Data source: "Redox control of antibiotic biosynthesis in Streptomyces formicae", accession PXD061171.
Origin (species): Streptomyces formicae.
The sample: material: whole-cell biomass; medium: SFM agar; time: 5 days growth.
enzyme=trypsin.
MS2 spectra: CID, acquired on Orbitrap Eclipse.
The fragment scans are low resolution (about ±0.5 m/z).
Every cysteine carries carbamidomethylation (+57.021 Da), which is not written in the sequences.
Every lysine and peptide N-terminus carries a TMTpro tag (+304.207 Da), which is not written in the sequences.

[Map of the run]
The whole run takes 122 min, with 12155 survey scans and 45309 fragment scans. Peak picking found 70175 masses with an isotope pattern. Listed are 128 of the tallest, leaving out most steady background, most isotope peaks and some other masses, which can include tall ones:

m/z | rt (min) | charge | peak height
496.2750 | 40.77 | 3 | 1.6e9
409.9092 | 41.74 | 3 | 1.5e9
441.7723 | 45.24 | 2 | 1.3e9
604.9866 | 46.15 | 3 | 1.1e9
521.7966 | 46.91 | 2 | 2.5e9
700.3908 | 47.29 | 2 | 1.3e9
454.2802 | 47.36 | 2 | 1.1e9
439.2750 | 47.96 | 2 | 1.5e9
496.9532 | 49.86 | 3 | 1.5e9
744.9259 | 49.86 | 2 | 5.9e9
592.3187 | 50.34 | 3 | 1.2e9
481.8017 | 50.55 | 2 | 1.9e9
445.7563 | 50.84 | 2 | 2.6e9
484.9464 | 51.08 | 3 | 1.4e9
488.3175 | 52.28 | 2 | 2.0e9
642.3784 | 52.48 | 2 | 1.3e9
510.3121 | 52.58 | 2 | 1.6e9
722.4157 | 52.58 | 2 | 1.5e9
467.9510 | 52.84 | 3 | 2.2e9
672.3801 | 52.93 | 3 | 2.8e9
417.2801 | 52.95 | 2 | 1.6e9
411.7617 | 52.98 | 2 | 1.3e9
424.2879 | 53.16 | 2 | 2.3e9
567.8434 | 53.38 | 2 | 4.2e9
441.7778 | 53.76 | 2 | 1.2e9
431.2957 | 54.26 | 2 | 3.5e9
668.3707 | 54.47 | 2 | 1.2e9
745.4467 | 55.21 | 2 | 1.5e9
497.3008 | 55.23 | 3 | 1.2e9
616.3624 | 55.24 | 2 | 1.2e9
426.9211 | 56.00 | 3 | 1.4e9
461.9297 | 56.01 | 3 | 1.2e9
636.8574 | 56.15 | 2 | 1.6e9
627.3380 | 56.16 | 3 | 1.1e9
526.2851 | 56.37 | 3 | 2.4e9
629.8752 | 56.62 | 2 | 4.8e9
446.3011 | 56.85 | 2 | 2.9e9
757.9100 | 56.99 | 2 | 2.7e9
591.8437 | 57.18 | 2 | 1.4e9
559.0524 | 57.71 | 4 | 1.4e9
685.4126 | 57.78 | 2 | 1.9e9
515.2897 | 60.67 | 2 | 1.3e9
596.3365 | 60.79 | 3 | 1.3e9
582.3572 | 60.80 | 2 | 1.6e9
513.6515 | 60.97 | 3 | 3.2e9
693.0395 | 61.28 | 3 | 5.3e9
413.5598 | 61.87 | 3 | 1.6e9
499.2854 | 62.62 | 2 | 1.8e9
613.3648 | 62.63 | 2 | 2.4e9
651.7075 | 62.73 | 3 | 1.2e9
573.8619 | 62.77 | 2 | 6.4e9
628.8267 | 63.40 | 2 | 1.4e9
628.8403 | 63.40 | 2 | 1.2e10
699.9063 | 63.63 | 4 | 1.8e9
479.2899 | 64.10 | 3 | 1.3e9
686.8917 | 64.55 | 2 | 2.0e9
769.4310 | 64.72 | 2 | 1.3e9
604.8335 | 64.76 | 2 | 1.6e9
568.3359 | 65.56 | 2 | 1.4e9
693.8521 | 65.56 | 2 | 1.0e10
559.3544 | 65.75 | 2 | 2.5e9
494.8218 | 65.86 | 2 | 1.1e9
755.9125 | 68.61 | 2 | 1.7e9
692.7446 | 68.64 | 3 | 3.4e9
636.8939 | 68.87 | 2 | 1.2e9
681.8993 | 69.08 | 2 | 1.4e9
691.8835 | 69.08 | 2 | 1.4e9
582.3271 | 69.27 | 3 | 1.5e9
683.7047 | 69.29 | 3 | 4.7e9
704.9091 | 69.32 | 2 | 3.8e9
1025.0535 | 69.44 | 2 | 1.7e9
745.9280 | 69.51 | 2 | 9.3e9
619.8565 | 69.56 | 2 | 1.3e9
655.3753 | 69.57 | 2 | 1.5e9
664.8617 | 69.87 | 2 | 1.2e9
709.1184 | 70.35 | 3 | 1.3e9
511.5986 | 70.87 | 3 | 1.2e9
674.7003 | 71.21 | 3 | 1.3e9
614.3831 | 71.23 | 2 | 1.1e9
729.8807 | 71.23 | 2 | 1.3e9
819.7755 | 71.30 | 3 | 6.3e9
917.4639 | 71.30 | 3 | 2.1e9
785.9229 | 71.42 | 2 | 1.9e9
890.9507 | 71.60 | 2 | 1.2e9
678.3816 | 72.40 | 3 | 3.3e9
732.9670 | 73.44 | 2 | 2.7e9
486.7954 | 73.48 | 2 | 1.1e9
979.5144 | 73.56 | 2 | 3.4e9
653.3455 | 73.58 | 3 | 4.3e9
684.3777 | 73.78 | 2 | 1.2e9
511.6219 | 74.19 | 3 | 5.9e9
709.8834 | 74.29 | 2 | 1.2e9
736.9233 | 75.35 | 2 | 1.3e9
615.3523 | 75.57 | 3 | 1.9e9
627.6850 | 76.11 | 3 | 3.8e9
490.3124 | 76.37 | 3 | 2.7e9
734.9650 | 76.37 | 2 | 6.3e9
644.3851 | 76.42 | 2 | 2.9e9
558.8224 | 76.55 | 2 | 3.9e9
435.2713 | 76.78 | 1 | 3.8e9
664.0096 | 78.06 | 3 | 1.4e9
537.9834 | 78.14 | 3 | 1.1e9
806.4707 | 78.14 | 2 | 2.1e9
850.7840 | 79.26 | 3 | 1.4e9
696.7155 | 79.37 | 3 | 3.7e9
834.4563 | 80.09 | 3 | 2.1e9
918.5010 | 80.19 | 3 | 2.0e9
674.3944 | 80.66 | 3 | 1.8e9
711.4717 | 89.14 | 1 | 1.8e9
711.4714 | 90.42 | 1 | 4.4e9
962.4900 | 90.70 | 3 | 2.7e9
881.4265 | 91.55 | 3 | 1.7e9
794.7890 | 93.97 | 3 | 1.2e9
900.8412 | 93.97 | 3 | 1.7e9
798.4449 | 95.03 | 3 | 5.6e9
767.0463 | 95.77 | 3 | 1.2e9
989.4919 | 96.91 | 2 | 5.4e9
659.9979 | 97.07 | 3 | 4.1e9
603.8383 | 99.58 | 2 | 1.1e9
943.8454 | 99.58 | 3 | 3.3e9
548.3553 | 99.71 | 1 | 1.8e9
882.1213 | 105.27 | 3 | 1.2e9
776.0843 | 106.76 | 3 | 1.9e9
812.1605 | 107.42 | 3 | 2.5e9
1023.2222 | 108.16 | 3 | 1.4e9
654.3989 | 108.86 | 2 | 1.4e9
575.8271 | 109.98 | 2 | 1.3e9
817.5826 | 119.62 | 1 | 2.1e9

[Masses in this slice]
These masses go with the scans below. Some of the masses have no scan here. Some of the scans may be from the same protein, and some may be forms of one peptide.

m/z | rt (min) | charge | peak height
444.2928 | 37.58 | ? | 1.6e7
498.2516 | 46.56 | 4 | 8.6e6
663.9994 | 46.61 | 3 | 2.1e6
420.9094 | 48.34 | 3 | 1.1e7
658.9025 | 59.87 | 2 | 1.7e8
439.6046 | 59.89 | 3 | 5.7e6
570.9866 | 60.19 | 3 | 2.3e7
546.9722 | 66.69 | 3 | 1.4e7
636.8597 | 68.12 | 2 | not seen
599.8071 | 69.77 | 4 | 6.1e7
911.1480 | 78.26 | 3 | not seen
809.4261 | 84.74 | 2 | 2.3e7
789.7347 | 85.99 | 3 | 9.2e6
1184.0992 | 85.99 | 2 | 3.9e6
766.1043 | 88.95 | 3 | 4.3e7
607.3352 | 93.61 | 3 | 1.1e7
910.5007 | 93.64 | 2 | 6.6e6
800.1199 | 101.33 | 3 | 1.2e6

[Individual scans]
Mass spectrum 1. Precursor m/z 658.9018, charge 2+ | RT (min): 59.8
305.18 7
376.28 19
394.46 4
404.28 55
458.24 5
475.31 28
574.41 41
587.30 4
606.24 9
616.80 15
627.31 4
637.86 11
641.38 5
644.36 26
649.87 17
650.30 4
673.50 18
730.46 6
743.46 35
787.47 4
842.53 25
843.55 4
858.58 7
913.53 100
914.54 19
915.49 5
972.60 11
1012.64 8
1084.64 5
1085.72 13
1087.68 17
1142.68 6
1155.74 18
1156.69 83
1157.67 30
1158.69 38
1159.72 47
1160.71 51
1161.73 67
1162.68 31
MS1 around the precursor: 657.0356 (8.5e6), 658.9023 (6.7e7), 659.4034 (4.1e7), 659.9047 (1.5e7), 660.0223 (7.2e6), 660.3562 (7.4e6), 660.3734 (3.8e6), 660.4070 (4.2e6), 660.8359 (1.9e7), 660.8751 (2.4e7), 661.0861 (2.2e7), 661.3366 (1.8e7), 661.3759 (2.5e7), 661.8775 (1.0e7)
ID: VAVVGGAGGIGR - 0.99
Identified fragments:
305.18 7 none
376.28 19 a1
394.46 4 none
404.28 55 b1
458.24 5 none
475.31 28 b2
574.41 41 b3
587.30 4 y7
606.24 9 none
616.80 15 none
627.31 4 y8-NH3
637.86 11 none
641.38 5 none
644.36 26 y8
649.87 17 p-H2O^2
650.30 4 none
673.50 18 b4
730.46 6 b5
743.46 35 y9
787.47 4 b6
842.53 25 y10
843.55 4 y10 iso1
858.58 7 b7
913.53 100 y11
914.54 19 y11 iso1
915.49 5 none
972.60 11 b9
1012.64 8 none
1084.64 5 none
1085.72 13 b10
1087.68 17 none
1142.68 6 b11
1155.74 18 none
1156.69 83 none
1157.67 30 none
1158.69 38 none
1159.72 47 none
1160.71 51 none
1161.73 67 none
1162.68 31 none

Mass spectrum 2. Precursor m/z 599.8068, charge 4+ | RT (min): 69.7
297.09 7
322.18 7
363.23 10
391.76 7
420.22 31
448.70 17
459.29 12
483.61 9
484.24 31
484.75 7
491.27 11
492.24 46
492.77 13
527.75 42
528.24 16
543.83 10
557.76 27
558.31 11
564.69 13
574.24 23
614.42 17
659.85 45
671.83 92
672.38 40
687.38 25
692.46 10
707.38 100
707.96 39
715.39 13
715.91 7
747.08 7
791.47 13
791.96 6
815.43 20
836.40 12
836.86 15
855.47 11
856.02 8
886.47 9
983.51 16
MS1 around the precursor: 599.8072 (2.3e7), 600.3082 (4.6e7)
ID: DAPHGNAFIDAPAQLDHFR - 0.99
Identified fragments:
297.09 7 none
322.18 7 y2
363.23 10 b4^2
391.76 7 b5^2
420.22 31 b1
448.70 17 b6^2
459.29 12 y3
483.61 9 none
484.24 31 b7^2
484.75 7 none
491.27 11 b2
492.24 46 y8^2
492.77 13 none
527.75 42 y9^2
528.24 16 none
543.83 10 none
557.76 27 b8^2
558.31 11 none
564.69 13 none
574.24 23 y4
614.42 17 b9^2
659.85 45 y18^3
671.83 92 b10^2
672.38 40 none
687.38 25 y5
692.46 10 b17^3
707.38 100 b11^2 or b4-H2O
707.96 39 none
715.39 13 y12^2
715.91 7 none
747.08 7 b12-H2O^2
791.47 13 b13^2
791.96 6 none
815.43 20 y6
836.40 12 none
836.86 15 y15^2
855.47 11 b14^2
856.02 8 none
886.47 9 y7
983.51 16 y8

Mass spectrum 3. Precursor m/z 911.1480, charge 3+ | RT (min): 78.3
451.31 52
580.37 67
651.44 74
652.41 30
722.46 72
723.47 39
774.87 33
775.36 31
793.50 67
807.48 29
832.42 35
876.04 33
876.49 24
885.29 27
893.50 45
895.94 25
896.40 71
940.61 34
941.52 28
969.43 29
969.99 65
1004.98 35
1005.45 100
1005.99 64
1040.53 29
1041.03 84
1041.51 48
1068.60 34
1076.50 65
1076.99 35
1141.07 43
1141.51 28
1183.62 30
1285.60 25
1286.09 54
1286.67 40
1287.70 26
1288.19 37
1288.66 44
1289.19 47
ID: no peptide assigned

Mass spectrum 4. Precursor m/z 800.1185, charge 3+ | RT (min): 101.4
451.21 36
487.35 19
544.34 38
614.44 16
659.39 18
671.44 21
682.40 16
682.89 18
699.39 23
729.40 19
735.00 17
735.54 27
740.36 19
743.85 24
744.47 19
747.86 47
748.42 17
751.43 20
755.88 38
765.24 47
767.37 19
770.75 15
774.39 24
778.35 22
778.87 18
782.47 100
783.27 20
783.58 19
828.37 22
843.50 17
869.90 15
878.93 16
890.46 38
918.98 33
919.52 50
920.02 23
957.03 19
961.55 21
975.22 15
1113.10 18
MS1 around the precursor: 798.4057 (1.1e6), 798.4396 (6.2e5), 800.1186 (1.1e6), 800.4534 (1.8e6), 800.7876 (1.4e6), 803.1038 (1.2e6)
ID: AAAAGWEPLDGLVVTVGVNVR - 0.90
Identified fragments:
451.21 36 none
487.35 19 y4
544.34 38 y5
614.44 16 y12^2
659.39 18 none
671.44 21 none
682.40 16 none
682.89 18 none
699.39 23 none
729.40 19 none
735.00 17 none
735.54 27 none
740.36 19 none
743.85 24 none
744.47 19 y7
747.86 47 none
748.42 17 none
751.43 20 none
755.88 38 none
765.24 47 none
767.37 19 none
770.75 15 none
774.39 24 none
778.35 22 b13^2
778.87 18 none
782.47 100 none
783.27 20 none
783.58 19 none
828.37 22 b14^2
843.50 17 y8
869.90 15 none
878.93 16 b15^2
890.46 38 none
918.98 33 b16-H2O^2
919.52 50 none
920.02 23 none
957.03 19 none
961.55 21 b7
975.22 15 none
1113.10 18 none

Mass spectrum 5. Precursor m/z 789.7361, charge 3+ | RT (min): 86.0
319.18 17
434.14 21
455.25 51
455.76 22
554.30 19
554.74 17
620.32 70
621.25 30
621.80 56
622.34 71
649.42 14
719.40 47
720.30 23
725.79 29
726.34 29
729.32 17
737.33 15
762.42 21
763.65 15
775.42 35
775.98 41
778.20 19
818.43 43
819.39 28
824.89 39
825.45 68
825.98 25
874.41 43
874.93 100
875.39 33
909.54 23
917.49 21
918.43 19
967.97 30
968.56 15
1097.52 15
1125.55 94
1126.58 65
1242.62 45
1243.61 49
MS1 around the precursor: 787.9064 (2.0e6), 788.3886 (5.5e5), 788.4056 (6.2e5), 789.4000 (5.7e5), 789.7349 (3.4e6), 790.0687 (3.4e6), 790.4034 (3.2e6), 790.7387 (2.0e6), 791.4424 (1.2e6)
ID: SQGANFSEPDIVVVWDGSR - 0.99
Identified fragments:
319.18 17 y3
434.14 21 y4
455.25 51 none
455.76 22 none
554.30 19 none
554.74 17 none
620.32 70 y5
621.25 30 y5 iso1
621.80 56 y11^2
622.34 71 none
649.42 14 none
719.40 47 y6
720.30 23 y6 iso1
725.79 29 none
726.34 29 b11^2
729.32 17 none
737.33 15 none
762.42 21 b5
763.65 15 none
775.42 35 b12^2
775.98 41 none
778.20 19 none
818.43 43 y7
819.39 28 y7 iso1
824.89 39 b13^2
825.45 68 none
825.98 25 none
874.41 43 none
874.93 100 b14^2
875.39 33 none
909.54 23 b6
917.49 21 y8
918.43 19 none
967.97 30 b15^2
968.56 15 a7
1097.52 15 b18^2 or a8
1125.55 94 b8
1126.58 65 b8 iso1
1242.62 45 y11
1243.61 49 none

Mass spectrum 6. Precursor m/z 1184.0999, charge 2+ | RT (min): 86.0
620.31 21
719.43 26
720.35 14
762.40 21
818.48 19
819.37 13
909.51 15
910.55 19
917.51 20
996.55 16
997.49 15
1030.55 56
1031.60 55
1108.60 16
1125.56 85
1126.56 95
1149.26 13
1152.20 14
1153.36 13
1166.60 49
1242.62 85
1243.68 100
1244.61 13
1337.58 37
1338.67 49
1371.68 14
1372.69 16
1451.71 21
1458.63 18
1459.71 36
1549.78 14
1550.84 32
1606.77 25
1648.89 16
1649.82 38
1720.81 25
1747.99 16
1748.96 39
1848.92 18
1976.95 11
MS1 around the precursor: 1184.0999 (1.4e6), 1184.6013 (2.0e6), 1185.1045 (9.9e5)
The same neutral mass as scan 5, at another charge and at about the same time. The peaks in common include scan 5's b5, b6, b8, y5, y6, y7, y8 and y11.
ID: SQGANFSEPDIVVVWDGSR - 0.99
Identified fragments:
620.31 21 y5
719.43 26 y6
720.35 14 y6 iso1
762.40 21 b5
818.48 19 y7
819.37 13 y7 iso1
909.51 15 b6
910.55 19 none
917.51 20 y8
996.55 16 b7
997.49 15 none
1030.55 56 y9
1031.60 55 none
1108.60 16 b8-NH3
1125.56 85 b8
1126.56 95 none
1149.26 13 none
1152.20 14 none
1153.36 13 none
1166.60 49 none
1242.62 85 y11
1243.68 100 none
1244.61 13 none
1337.58 37 b10
1338.67 49 none
1371.68 14 y12
1372.69 16 none
1451.71 21 none
1458.63 18 y13
1459.71 36 none
1549.78 14 b12
1550.84 32 none
1606.77 25 none
1648.89 16 b13
1649.82 38 none
1720.81 25 none
1747.99 16 b14
1748.96 39 none
1848.92 18 none
1976.95 11 none

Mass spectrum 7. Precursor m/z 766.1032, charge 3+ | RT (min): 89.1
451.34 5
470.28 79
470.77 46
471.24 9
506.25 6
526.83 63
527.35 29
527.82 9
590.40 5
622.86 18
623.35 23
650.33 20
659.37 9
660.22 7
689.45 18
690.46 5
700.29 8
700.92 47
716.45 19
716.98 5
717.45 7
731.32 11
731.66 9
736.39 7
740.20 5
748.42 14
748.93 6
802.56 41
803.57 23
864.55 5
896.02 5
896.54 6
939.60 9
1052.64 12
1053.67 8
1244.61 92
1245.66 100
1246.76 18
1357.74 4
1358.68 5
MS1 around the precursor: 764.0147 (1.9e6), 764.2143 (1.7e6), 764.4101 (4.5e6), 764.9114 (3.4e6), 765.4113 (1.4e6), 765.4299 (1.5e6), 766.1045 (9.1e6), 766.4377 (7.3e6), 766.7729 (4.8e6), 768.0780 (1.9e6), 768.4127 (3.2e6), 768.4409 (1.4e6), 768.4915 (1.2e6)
ID: DVAVIHIPGLLQTEPYAR - 0.99
Identified fragments:
451.34 5 none
470.28 79 b6^2
470.77 46 none
471.24 9 none
506.25 6 y4
526.83 63 b7^2
527.35 29 none
527.82 9 none
590.40 5 b3
622.86 18 y11^2
623.35 23 none
650.33 20 none
659.37 9 none
660.22 7 none
689.45 18 b4
690.46 5 b4 iso1
700.29 8 none
700.92 47 none
716.45 19 none
716.98 5 b11^2
717.45 7 none
731.32 11 none
731.66 9 none
736.39 7 y6
740.20 5 none
748.42 14 none
748.93 6 none
802.56 41 b5
803.57 23 b5 iso1
864.55 5 y7
896.02 5 b14^2
896.54 6 none
939.60 9 b6
1052.64 12 b7
1053.67 8 b7 iso1
1244.61 92 y11
1245.66 100 none
1246.76 18 none
1357.74 4 y12
1358.68 5 none

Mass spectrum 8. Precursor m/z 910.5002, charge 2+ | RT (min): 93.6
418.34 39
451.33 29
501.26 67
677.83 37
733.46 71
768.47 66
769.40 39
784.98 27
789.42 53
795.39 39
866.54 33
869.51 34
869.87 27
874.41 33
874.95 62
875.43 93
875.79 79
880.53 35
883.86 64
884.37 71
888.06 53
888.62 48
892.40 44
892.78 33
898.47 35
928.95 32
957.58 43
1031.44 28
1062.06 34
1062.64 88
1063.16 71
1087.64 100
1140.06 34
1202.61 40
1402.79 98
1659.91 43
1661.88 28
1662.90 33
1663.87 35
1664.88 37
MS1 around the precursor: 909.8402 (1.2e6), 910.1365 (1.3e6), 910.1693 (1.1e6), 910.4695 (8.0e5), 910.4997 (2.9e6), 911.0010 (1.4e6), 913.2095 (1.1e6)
ID: IAEDAGAVAVMALER - 0.90
Identified fragments:
418.34 39 b1
451.33 29 none
501.26 67 none
677.83 37 none
733.46 71 b4
768.47 66 none
769.40 39 none
784.98 27 none
789.42 53 y7
795.39 39 none
866.54 33 none
869.51 34 none
869.87 27 none
874.41 33 none
874.95 62 none
875.43 93 none
875.79 79 none
880.53 35 none
883.86 64 none
884.37 71 none
888.06 53 none
888.62 48 y8
892.40 44 none
892.78 33 none
898.47 35 none
928.95 32 none
957.58 43 none
1031.44 28 b8
1062.06 34 none
1062.64 88 none
1063.16 71 none
1087.64 100 y11
1140.06 34 none
1202.61 40 y12
1402.79 98 y14
1659.91 43 none
1661.88 28 none
1662.90 33 none
1663.87 35 none
1664.88 37 none

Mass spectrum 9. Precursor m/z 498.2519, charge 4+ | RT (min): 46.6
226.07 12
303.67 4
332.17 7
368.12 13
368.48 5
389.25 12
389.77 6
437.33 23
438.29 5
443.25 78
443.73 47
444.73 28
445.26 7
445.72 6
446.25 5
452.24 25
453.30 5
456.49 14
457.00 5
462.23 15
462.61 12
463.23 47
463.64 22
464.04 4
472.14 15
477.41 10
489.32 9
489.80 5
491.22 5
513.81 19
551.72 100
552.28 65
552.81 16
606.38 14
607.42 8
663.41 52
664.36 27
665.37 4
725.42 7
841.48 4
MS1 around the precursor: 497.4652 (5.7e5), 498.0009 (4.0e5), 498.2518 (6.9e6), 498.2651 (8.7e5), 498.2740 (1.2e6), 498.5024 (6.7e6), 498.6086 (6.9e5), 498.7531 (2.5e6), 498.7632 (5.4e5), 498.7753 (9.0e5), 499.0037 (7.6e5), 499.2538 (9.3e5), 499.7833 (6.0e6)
ID: FPGGPQPDPAGSHHER - 0.90
Identified fragments:
226.07 12 none
303.67 4 none
332.17 7 none
368.12 13 none
368.48 5 y10^3
389.25 12 none
389.77 6 none
437.33 23 none
438.29 5 none
443.25 78 y12^3
443.73 47 none
444.73 28 none
445.26 7 none
445.72 6 none
446.25 5 none
452.24 25 b1
453.30 5 b1 iso1
456.49 14 none
457.00 5 none
462.23 15 none
462.61 12 y13^3
463.23 47 none
463.64 22 none
464.04 4 none
472.14 15 none
477.41 10 none
489.32 9 none
489.80 5 none
491.22 5 none
513.81 19 y15^3
551.72 100 y10^2
552.28 65 none
552.81 16 none
606.38 14 b3
607.42 8 none
663.41 52 b4 or b11^2
664.36 27 none
665.37 4 none
725.42 7 none
841.48 4 none

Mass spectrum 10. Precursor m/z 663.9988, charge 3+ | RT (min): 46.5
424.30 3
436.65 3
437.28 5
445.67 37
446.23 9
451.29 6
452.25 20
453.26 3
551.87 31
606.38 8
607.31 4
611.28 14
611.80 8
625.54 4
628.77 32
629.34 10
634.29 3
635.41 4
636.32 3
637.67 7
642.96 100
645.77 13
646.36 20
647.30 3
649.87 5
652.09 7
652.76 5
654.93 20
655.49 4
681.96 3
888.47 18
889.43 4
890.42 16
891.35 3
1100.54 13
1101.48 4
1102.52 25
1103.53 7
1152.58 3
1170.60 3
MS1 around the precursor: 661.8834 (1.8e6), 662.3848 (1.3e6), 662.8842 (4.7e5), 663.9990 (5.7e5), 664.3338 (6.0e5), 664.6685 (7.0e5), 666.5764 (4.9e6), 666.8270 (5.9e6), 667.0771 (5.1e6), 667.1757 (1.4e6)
Same neutral mass as scan 9, in a different charge state and at about the same time. Recurring here: that scan's b1, b3 and y10^2.
ID: FPGGPQPDPAGSHHER - 0.90
Identified fragments:
424.30 3 a1
436.65 3 y8-H2O^2
437.28 5 none
445.67 37 y8^2
446.23 9 none
451.29 6 none
452.25 20 b1
453.26 3 b1 iso1
551.87 31 y10^2
606.38 8 b3
607.31 4 b3 iso1
611.28 14 none
611.80 8 none
625.54 4 none
628.77 32 none
629.34 10 none
634.29 3 none
635.41 4 none
636.32 3 none
637.67 7 none
642.96 100 none
645.77 13 none
646.36 20 b4-NH3
647.30 3 none
649.87 5 none
652.09 7 none
652.76 5 none
654.93 20 none
655.49 4 none
681.96 3 none
888.47 18 b6
889.43 4 b6 iso1
890.42 16 y8
891.35 3 y8 iso1
1100.54 13 b8
1101.48 4 b8 iso1
1102.52 25 y10
1103.53 7 y10 iso1
1152.58 3 none
1170.60 3 none

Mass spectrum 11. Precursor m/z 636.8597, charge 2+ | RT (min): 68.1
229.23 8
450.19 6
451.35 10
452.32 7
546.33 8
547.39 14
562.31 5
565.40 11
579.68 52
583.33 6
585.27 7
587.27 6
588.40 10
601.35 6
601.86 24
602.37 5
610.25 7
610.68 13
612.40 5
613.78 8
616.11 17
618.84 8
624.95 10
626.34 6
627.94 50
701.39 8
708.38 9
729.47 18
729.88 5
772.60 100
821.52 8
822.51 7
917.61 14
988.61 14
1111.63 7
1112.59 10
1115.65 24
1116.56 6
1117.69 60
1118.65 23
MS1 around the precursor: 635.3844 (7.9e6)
ID: VLALSEAEH - 0.95
Identified fragments:
229.23 8 none
450.19 6 none
451.35 10 none
452.32 7 none
546.33 8 none
547.39 14 none
562.31 5 none
565.40 11 none
579.68 52 none
583.33 6 none
585.27 7 none
587.27 6 none
588.40 10 b3
601.35 6 none
601.86 24 none
602.37 5 none
610.25 7 none
610.68 13 none
612.40 5 none
613.78 8 none
616.11 17 none
618.84 8 none
624.95 10 none
626.34 6 none
627.94 50 p-H2O^2
701.39 8 b4
708.38 9 none
729.47 18 none
729.88 5 none
772.60 100 none
821.52 8 none
822.51 7 none
917.61 14 b6
988.61 14 b7
1111.63 7 none
1112.59 10 none
1115.65 24 none
1116.56 6 none
1117.69 60 b8
1118.65 23 b8 iso1

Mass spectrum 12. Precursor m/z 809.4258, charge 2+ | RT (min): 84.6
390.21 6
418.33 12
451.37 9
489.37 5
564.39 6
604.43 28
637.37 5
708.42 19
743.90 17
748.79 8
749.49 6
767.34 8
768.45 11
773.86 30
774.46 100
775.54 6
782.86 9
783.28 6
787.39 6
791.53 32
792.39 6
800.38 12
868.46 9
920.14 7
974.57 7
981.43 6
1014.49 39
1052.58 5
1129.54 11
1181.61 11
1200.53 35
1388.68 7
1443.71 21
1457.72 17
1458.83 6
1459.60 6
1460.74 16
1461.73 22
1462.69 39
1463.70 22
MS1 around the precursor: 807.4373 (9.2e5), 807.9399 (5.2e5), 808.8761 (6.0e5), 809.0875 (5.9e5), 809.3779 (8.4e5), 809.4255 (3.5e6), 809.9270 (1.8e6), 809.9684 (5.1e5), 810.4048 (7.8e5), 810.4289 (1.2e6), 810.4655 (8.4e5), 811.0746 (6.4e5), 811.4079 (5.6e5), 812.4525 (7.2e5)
ID: IADYTLAEFDR - 0.99
Identified fragments:
390.21 6 a1
418.33 12 b1
451.37 9 none
489.37 5 b2
564.39 6 none
604.43 28 b3
637.37 5 y5
708.42 19 none
743.90 17 none
748.79 8 none
749.49 6 b4-H2O
767.34 8 b4
768.45 11 none
773.86 30 none
774.46 100 none
775.54 6 none
782.86 9 none
783.28 6 none
787.39 6 none
791.53 32 none
792.39 6 none
800.38 12 p-H2O^2
868.46 9 b5
920.14 7 none
974.57 7 none
981.43 6 b6
1014.49 39 y8
1052.58 5 b7
1129.54 11 y9
1181.61 11 b8
1200.53 35 y10
1388.68 7 none
1443.71 21 b10
1457.72 17 none
1458.83 6 none
1459.60 6 none
1460.74 16 none
1461.73 22 none
1462.69 39 none
1463.70 22 none

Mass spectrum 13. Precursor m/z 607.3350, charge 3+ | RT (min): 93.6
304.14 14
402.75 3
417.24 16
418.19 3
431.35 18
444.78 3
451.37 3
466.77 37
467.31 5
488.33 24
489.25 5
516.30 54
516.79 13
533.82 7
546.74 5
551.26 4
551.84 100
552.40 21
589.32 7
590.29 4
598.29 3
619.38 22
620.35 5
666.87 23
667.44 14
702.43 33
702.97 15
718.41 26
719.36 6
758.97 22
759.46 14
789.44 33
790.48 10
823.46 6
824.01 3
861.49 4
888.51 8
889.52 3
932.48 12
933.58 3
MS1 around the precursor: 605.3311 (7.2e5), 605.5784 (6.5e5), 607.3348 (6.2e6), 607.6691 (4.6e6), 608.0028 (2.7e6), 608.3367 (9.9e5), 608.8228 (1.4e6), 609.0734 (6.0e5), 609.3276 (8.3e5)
ID: IAEDAGAVAVMALER - 0.99
Identified fragments:
304.14 14 y2
402.75 3 none
417.24 16 y3
418.19 3 none
431.35 18 b6^2
444.78 3 y8^2
451.37 3 none
466.77 37 b7^2
467.31 5 none
488.33 24 y4
489.25 5 none
516.30 54 b8^2
516.79 13 none
533.82 7 none
546.74 5 none
551.26 4 none
551.84 100 b9^2
552.40 21 none
589.32 7 none
590.29 4 none
598.29 3 none
619.38 22 y5
620.35 5 y5 iso1
666.87 23 none
667.44 14 none
702.43 33 none
702.97 15 none
718.41 26 y6
719.36 6 y6 iso1
758.97 22 b13^2
759.46 14 none
789.44 33 y7
790.48 10 y7 iso1
823.46 6 b14^2
824.01 3 none
861.49 4 b6
888.51 8 y8
889.52 3 y8 iso1
932.48 12 b7
933.58 3 b7 iso1

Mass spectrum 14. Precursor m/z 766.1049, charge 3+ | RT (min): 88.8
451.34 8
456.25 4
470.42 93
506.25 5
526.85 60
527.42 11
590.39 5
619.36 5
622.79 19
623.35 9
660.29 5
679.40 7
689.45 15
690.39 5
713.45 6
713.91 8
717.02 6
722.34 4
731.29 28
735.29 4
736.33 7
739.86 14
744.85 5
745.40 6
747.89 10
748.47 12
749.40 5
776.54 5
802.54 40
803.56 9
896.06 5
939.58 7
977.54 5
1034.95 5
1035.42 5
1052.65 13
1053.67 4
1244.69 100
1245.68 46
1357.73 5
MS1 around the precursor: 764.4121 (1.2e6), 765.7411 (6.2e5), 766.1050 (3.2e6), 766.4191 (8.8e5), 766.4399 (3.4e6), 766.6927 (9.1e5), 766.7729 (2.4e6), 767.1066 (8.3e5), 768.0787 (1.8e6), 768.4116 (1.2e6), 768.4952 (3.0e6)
The same precursor as scan 7 and at about the same time. Shared peaks include scan 7's b7^2, b11^2, b14^2, y4, y6, y11, y11^2 and y12.
ID: DVAVIHIPGLLQTEPYAR - 0.99
Identified fragments:
451.34 8 none
456.25 4 none
470.42 93 b6^2
506.25 5 y4
526.85 60 b7^2
527.42 11 none
590.39 5 b3
619.36 5 none
622.79 19 y11^2
623.35 9 none
660.29 5 none
679.40 7 y12^2
689.45 15 b4
690.39 5 b4 iso1
713.45 6 none
713.91 8 none
717.02 6 b11^2
722.34 4 none
731.29 28 none
735.29 4 none
736.33 7 y6
739.86 14 none
744.85 5 none
745.40 6 none
747.89 10 y13^2
748.47 12 none
749.40 5 none
776.54 5 none
802.54 40 b5
803.56 9 b5 iso1
896.06 5 b14^2
939.58 7 b6
977.54 5 y8
1034.95 5 none
1035.42 5 none
1052.65 13 b7
1053.67 4 b7 iso1
1244.69 100 y11
1245.68 46 y11 iso1
1357.73 5 y12

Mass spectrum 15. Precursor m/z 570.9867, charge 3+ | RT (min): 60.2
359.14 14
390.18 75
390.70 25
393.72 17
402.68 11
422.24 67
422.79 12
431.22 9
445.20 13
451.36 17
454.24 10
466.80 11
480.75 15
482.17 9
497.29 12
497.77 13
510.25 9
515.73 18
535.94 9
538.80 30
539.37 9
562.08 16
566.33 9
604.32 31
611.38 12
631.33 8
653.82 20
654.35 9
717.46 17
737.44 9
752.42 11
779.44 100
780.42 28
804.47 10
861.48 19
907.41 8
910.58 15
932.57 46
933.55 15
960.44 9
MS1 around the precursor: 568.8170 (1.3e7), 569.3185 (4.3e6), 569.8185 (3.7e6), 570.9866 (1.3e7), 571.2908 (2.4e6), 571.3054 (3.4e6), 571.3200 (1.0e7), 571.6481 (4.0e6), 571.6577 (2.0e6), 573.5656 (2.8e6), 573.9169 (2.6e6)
ID: IGELSGAPAEAVHR - 0.99
Identified fragments:
359.14 14 none
390.18 75 y7^2
390.70 25 none
393.72 17 none
402.68 11 none
422.24 67 none
422.79 12 none
431.22 9 none
445.20 13 none
451.36 17 none
454.24 10 y9^2
466.80 11 b7^2
480.75 15 none
482.17 9 y4
497.29 12 none
497.77 13 y10^2
510.25 9 none
515.73 18 none
535.94 9 none
538.80 30 none
539.37 9 none
562.08 16 none
566.33 9 none
604.32 31 b3
611.38 12 y5
631.33 8 none
653.82 20 none
654.35 9 none
717.46 17 b4
737.44 9 none
752.42 11 none
779.44 100 y7
780.42 28 y7 iso1
804.47 10 b5
861.48 19 b6
907.41 8 y9
910.58 15 none
932.57 46 b7
933.55 15 b7 iso1
960.44 9 none

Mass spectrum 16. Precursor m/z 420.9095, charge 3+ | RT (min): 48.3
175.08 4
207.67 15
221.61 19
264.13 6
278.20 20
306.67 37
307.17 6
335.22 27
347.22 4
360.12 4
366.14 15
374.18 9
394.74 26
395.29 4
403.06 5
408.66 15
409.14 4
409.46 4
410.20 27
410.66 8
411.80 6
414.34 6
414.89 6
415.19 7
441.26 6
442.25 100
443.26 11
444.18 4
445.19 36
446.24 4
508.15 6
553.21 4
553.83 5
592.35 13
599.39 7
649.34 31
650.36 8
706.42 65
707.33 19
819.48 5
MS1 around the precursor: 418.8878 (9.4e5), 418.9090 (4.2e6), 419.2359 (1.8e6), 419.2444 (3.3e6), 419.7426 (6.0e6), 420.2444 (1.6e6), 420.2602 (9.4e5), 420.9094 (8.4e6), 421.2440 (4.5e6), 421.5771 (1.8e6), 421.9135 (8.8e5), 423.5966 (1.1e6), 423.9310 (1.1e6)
ID: HLGGFAQAR - 0.99
Identified fragments:
175.08 4 y1
207.67 15 none
221.61 19 b1^2
264.13 6 none
278.20 20 b2^2
306.67 37 b3^2
307.17 6 none
335.22 27 b4^2
347.22 4 none
360.12 4 none
366.14 15 none
374.18 9 y3
394.74 26 none
395.29 4 none
403.06 5 none
408.66 15 b5^2
409.14 4 none
409.46 4 none
410.20 27 y8^2
410.66 8 none
411.80 6 none
414.34 6 a1
414.89 6 none
415.19 7 none
441.26 6 none
442.25 100 b1
443.26 11 b1 iso1
444.18 4 none
445.19 36 y4
446.24 4 y4 iso1
508.15 6 none
553.21 4 none
553.83 5 none
592.35 13 y5
599.39 7 none
649.34 31 y6
650.36 8 y6 iso1
706.42 65 y7
707.33 19 y7 iso1
819.48 5 y8

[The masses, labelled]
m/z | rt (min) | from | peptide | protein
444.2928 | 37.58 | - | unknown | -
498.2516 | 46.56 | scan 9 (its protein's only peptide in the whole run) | FPGGPQPDPAGSHHER | trmB (rests on one peptide)
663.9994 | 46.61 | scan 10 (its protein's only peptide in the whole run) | FPGGPQPDPAGSHHER | trmB (rests on one peptide)
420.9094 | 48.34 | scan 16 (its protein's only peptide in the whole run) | HLGGFAQAR | Aminodeoxychorismate lyase (A0A291Q7P6) (rests on one peptide)
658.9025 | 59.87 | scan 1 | VAVVGGAGGIGR | 3-oxoacyl-[acyl-carrier protein] reductase (A0A291Q384)
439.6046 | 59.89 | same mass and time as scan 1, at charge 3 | VAVVGGAGGIGR | 3-oxoacyl-[acyl-carrier protein] reductase (A0A291Q384)
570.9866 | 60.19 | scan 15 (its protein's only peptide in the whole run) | IGELSGAPAEAVHR | Transglutaminase-like enzyme, putative cysteine protease (A0A291Q6M9) (rests on one peptide)
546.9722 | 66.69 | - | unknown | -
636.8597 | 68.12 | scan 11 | VLALSEAEH | Putative DNA-binding protein (A0A291QBU7)
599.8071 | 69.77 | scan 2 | DAPHGNAFIDAPAQLDHFR | Putative DNA-binding protein (A0A291QBU7)
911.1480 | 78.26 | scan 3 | unknown | -
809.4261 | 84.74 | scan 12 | IADYTLAEFDR | 3-oxoacyl-[acyl-carrier protein] reductase (A0A291Q384)
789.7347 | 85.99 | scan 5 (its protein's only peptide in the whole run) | SQGANFSEPDIVVVWDGSR | FtsK/SpoIIIE family protein, putative EssC component of Type VII secretion system (A0A291QD03) (rests on one peptide)
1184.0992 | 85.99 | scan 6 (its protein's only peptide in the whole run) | SQGANFSEPDIVVVWDGSR | FtsK/SpoIIIE family protein, putative EssC component of Type VII secretion system (A0A291QD03) (rests on one peptide)
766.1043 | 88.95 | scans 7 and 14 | DVAVIHIPGLLQTEPYAR | Putative DNA-binding protein (A0A291QBU7)
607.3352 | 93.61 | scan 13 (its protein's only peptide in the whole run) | IAEDAGAVAVMALER | pdxS (rests on one peptide)
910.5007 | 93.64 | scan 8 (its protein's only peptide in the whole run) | IAEDAGAVAVMALER | pdxS (rests on one peptide)
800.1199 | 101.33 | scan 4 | AAAAGWEPLDGLVVTVGVNVR | 3-oxoacyl-[acyl-carrier protein] reductase (A0A291Q384)

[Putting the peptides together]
- Scans 1, 4 and 12: 3 peptides of 3-oxoacyl-[acyl-carrier protein] reductase (KY5_0938c, A0A291Q384). These scans cover residues 17-28, 88-108 and 111-121 of its 270 residues.
- Scans 2, 7, 11 and 14: 3 peptides of Putative DNA-binding protein (KY5_4161c, A0A291QBU7). These scans cover residues 114-131, 194-202 and 238-256 of its 283 residues.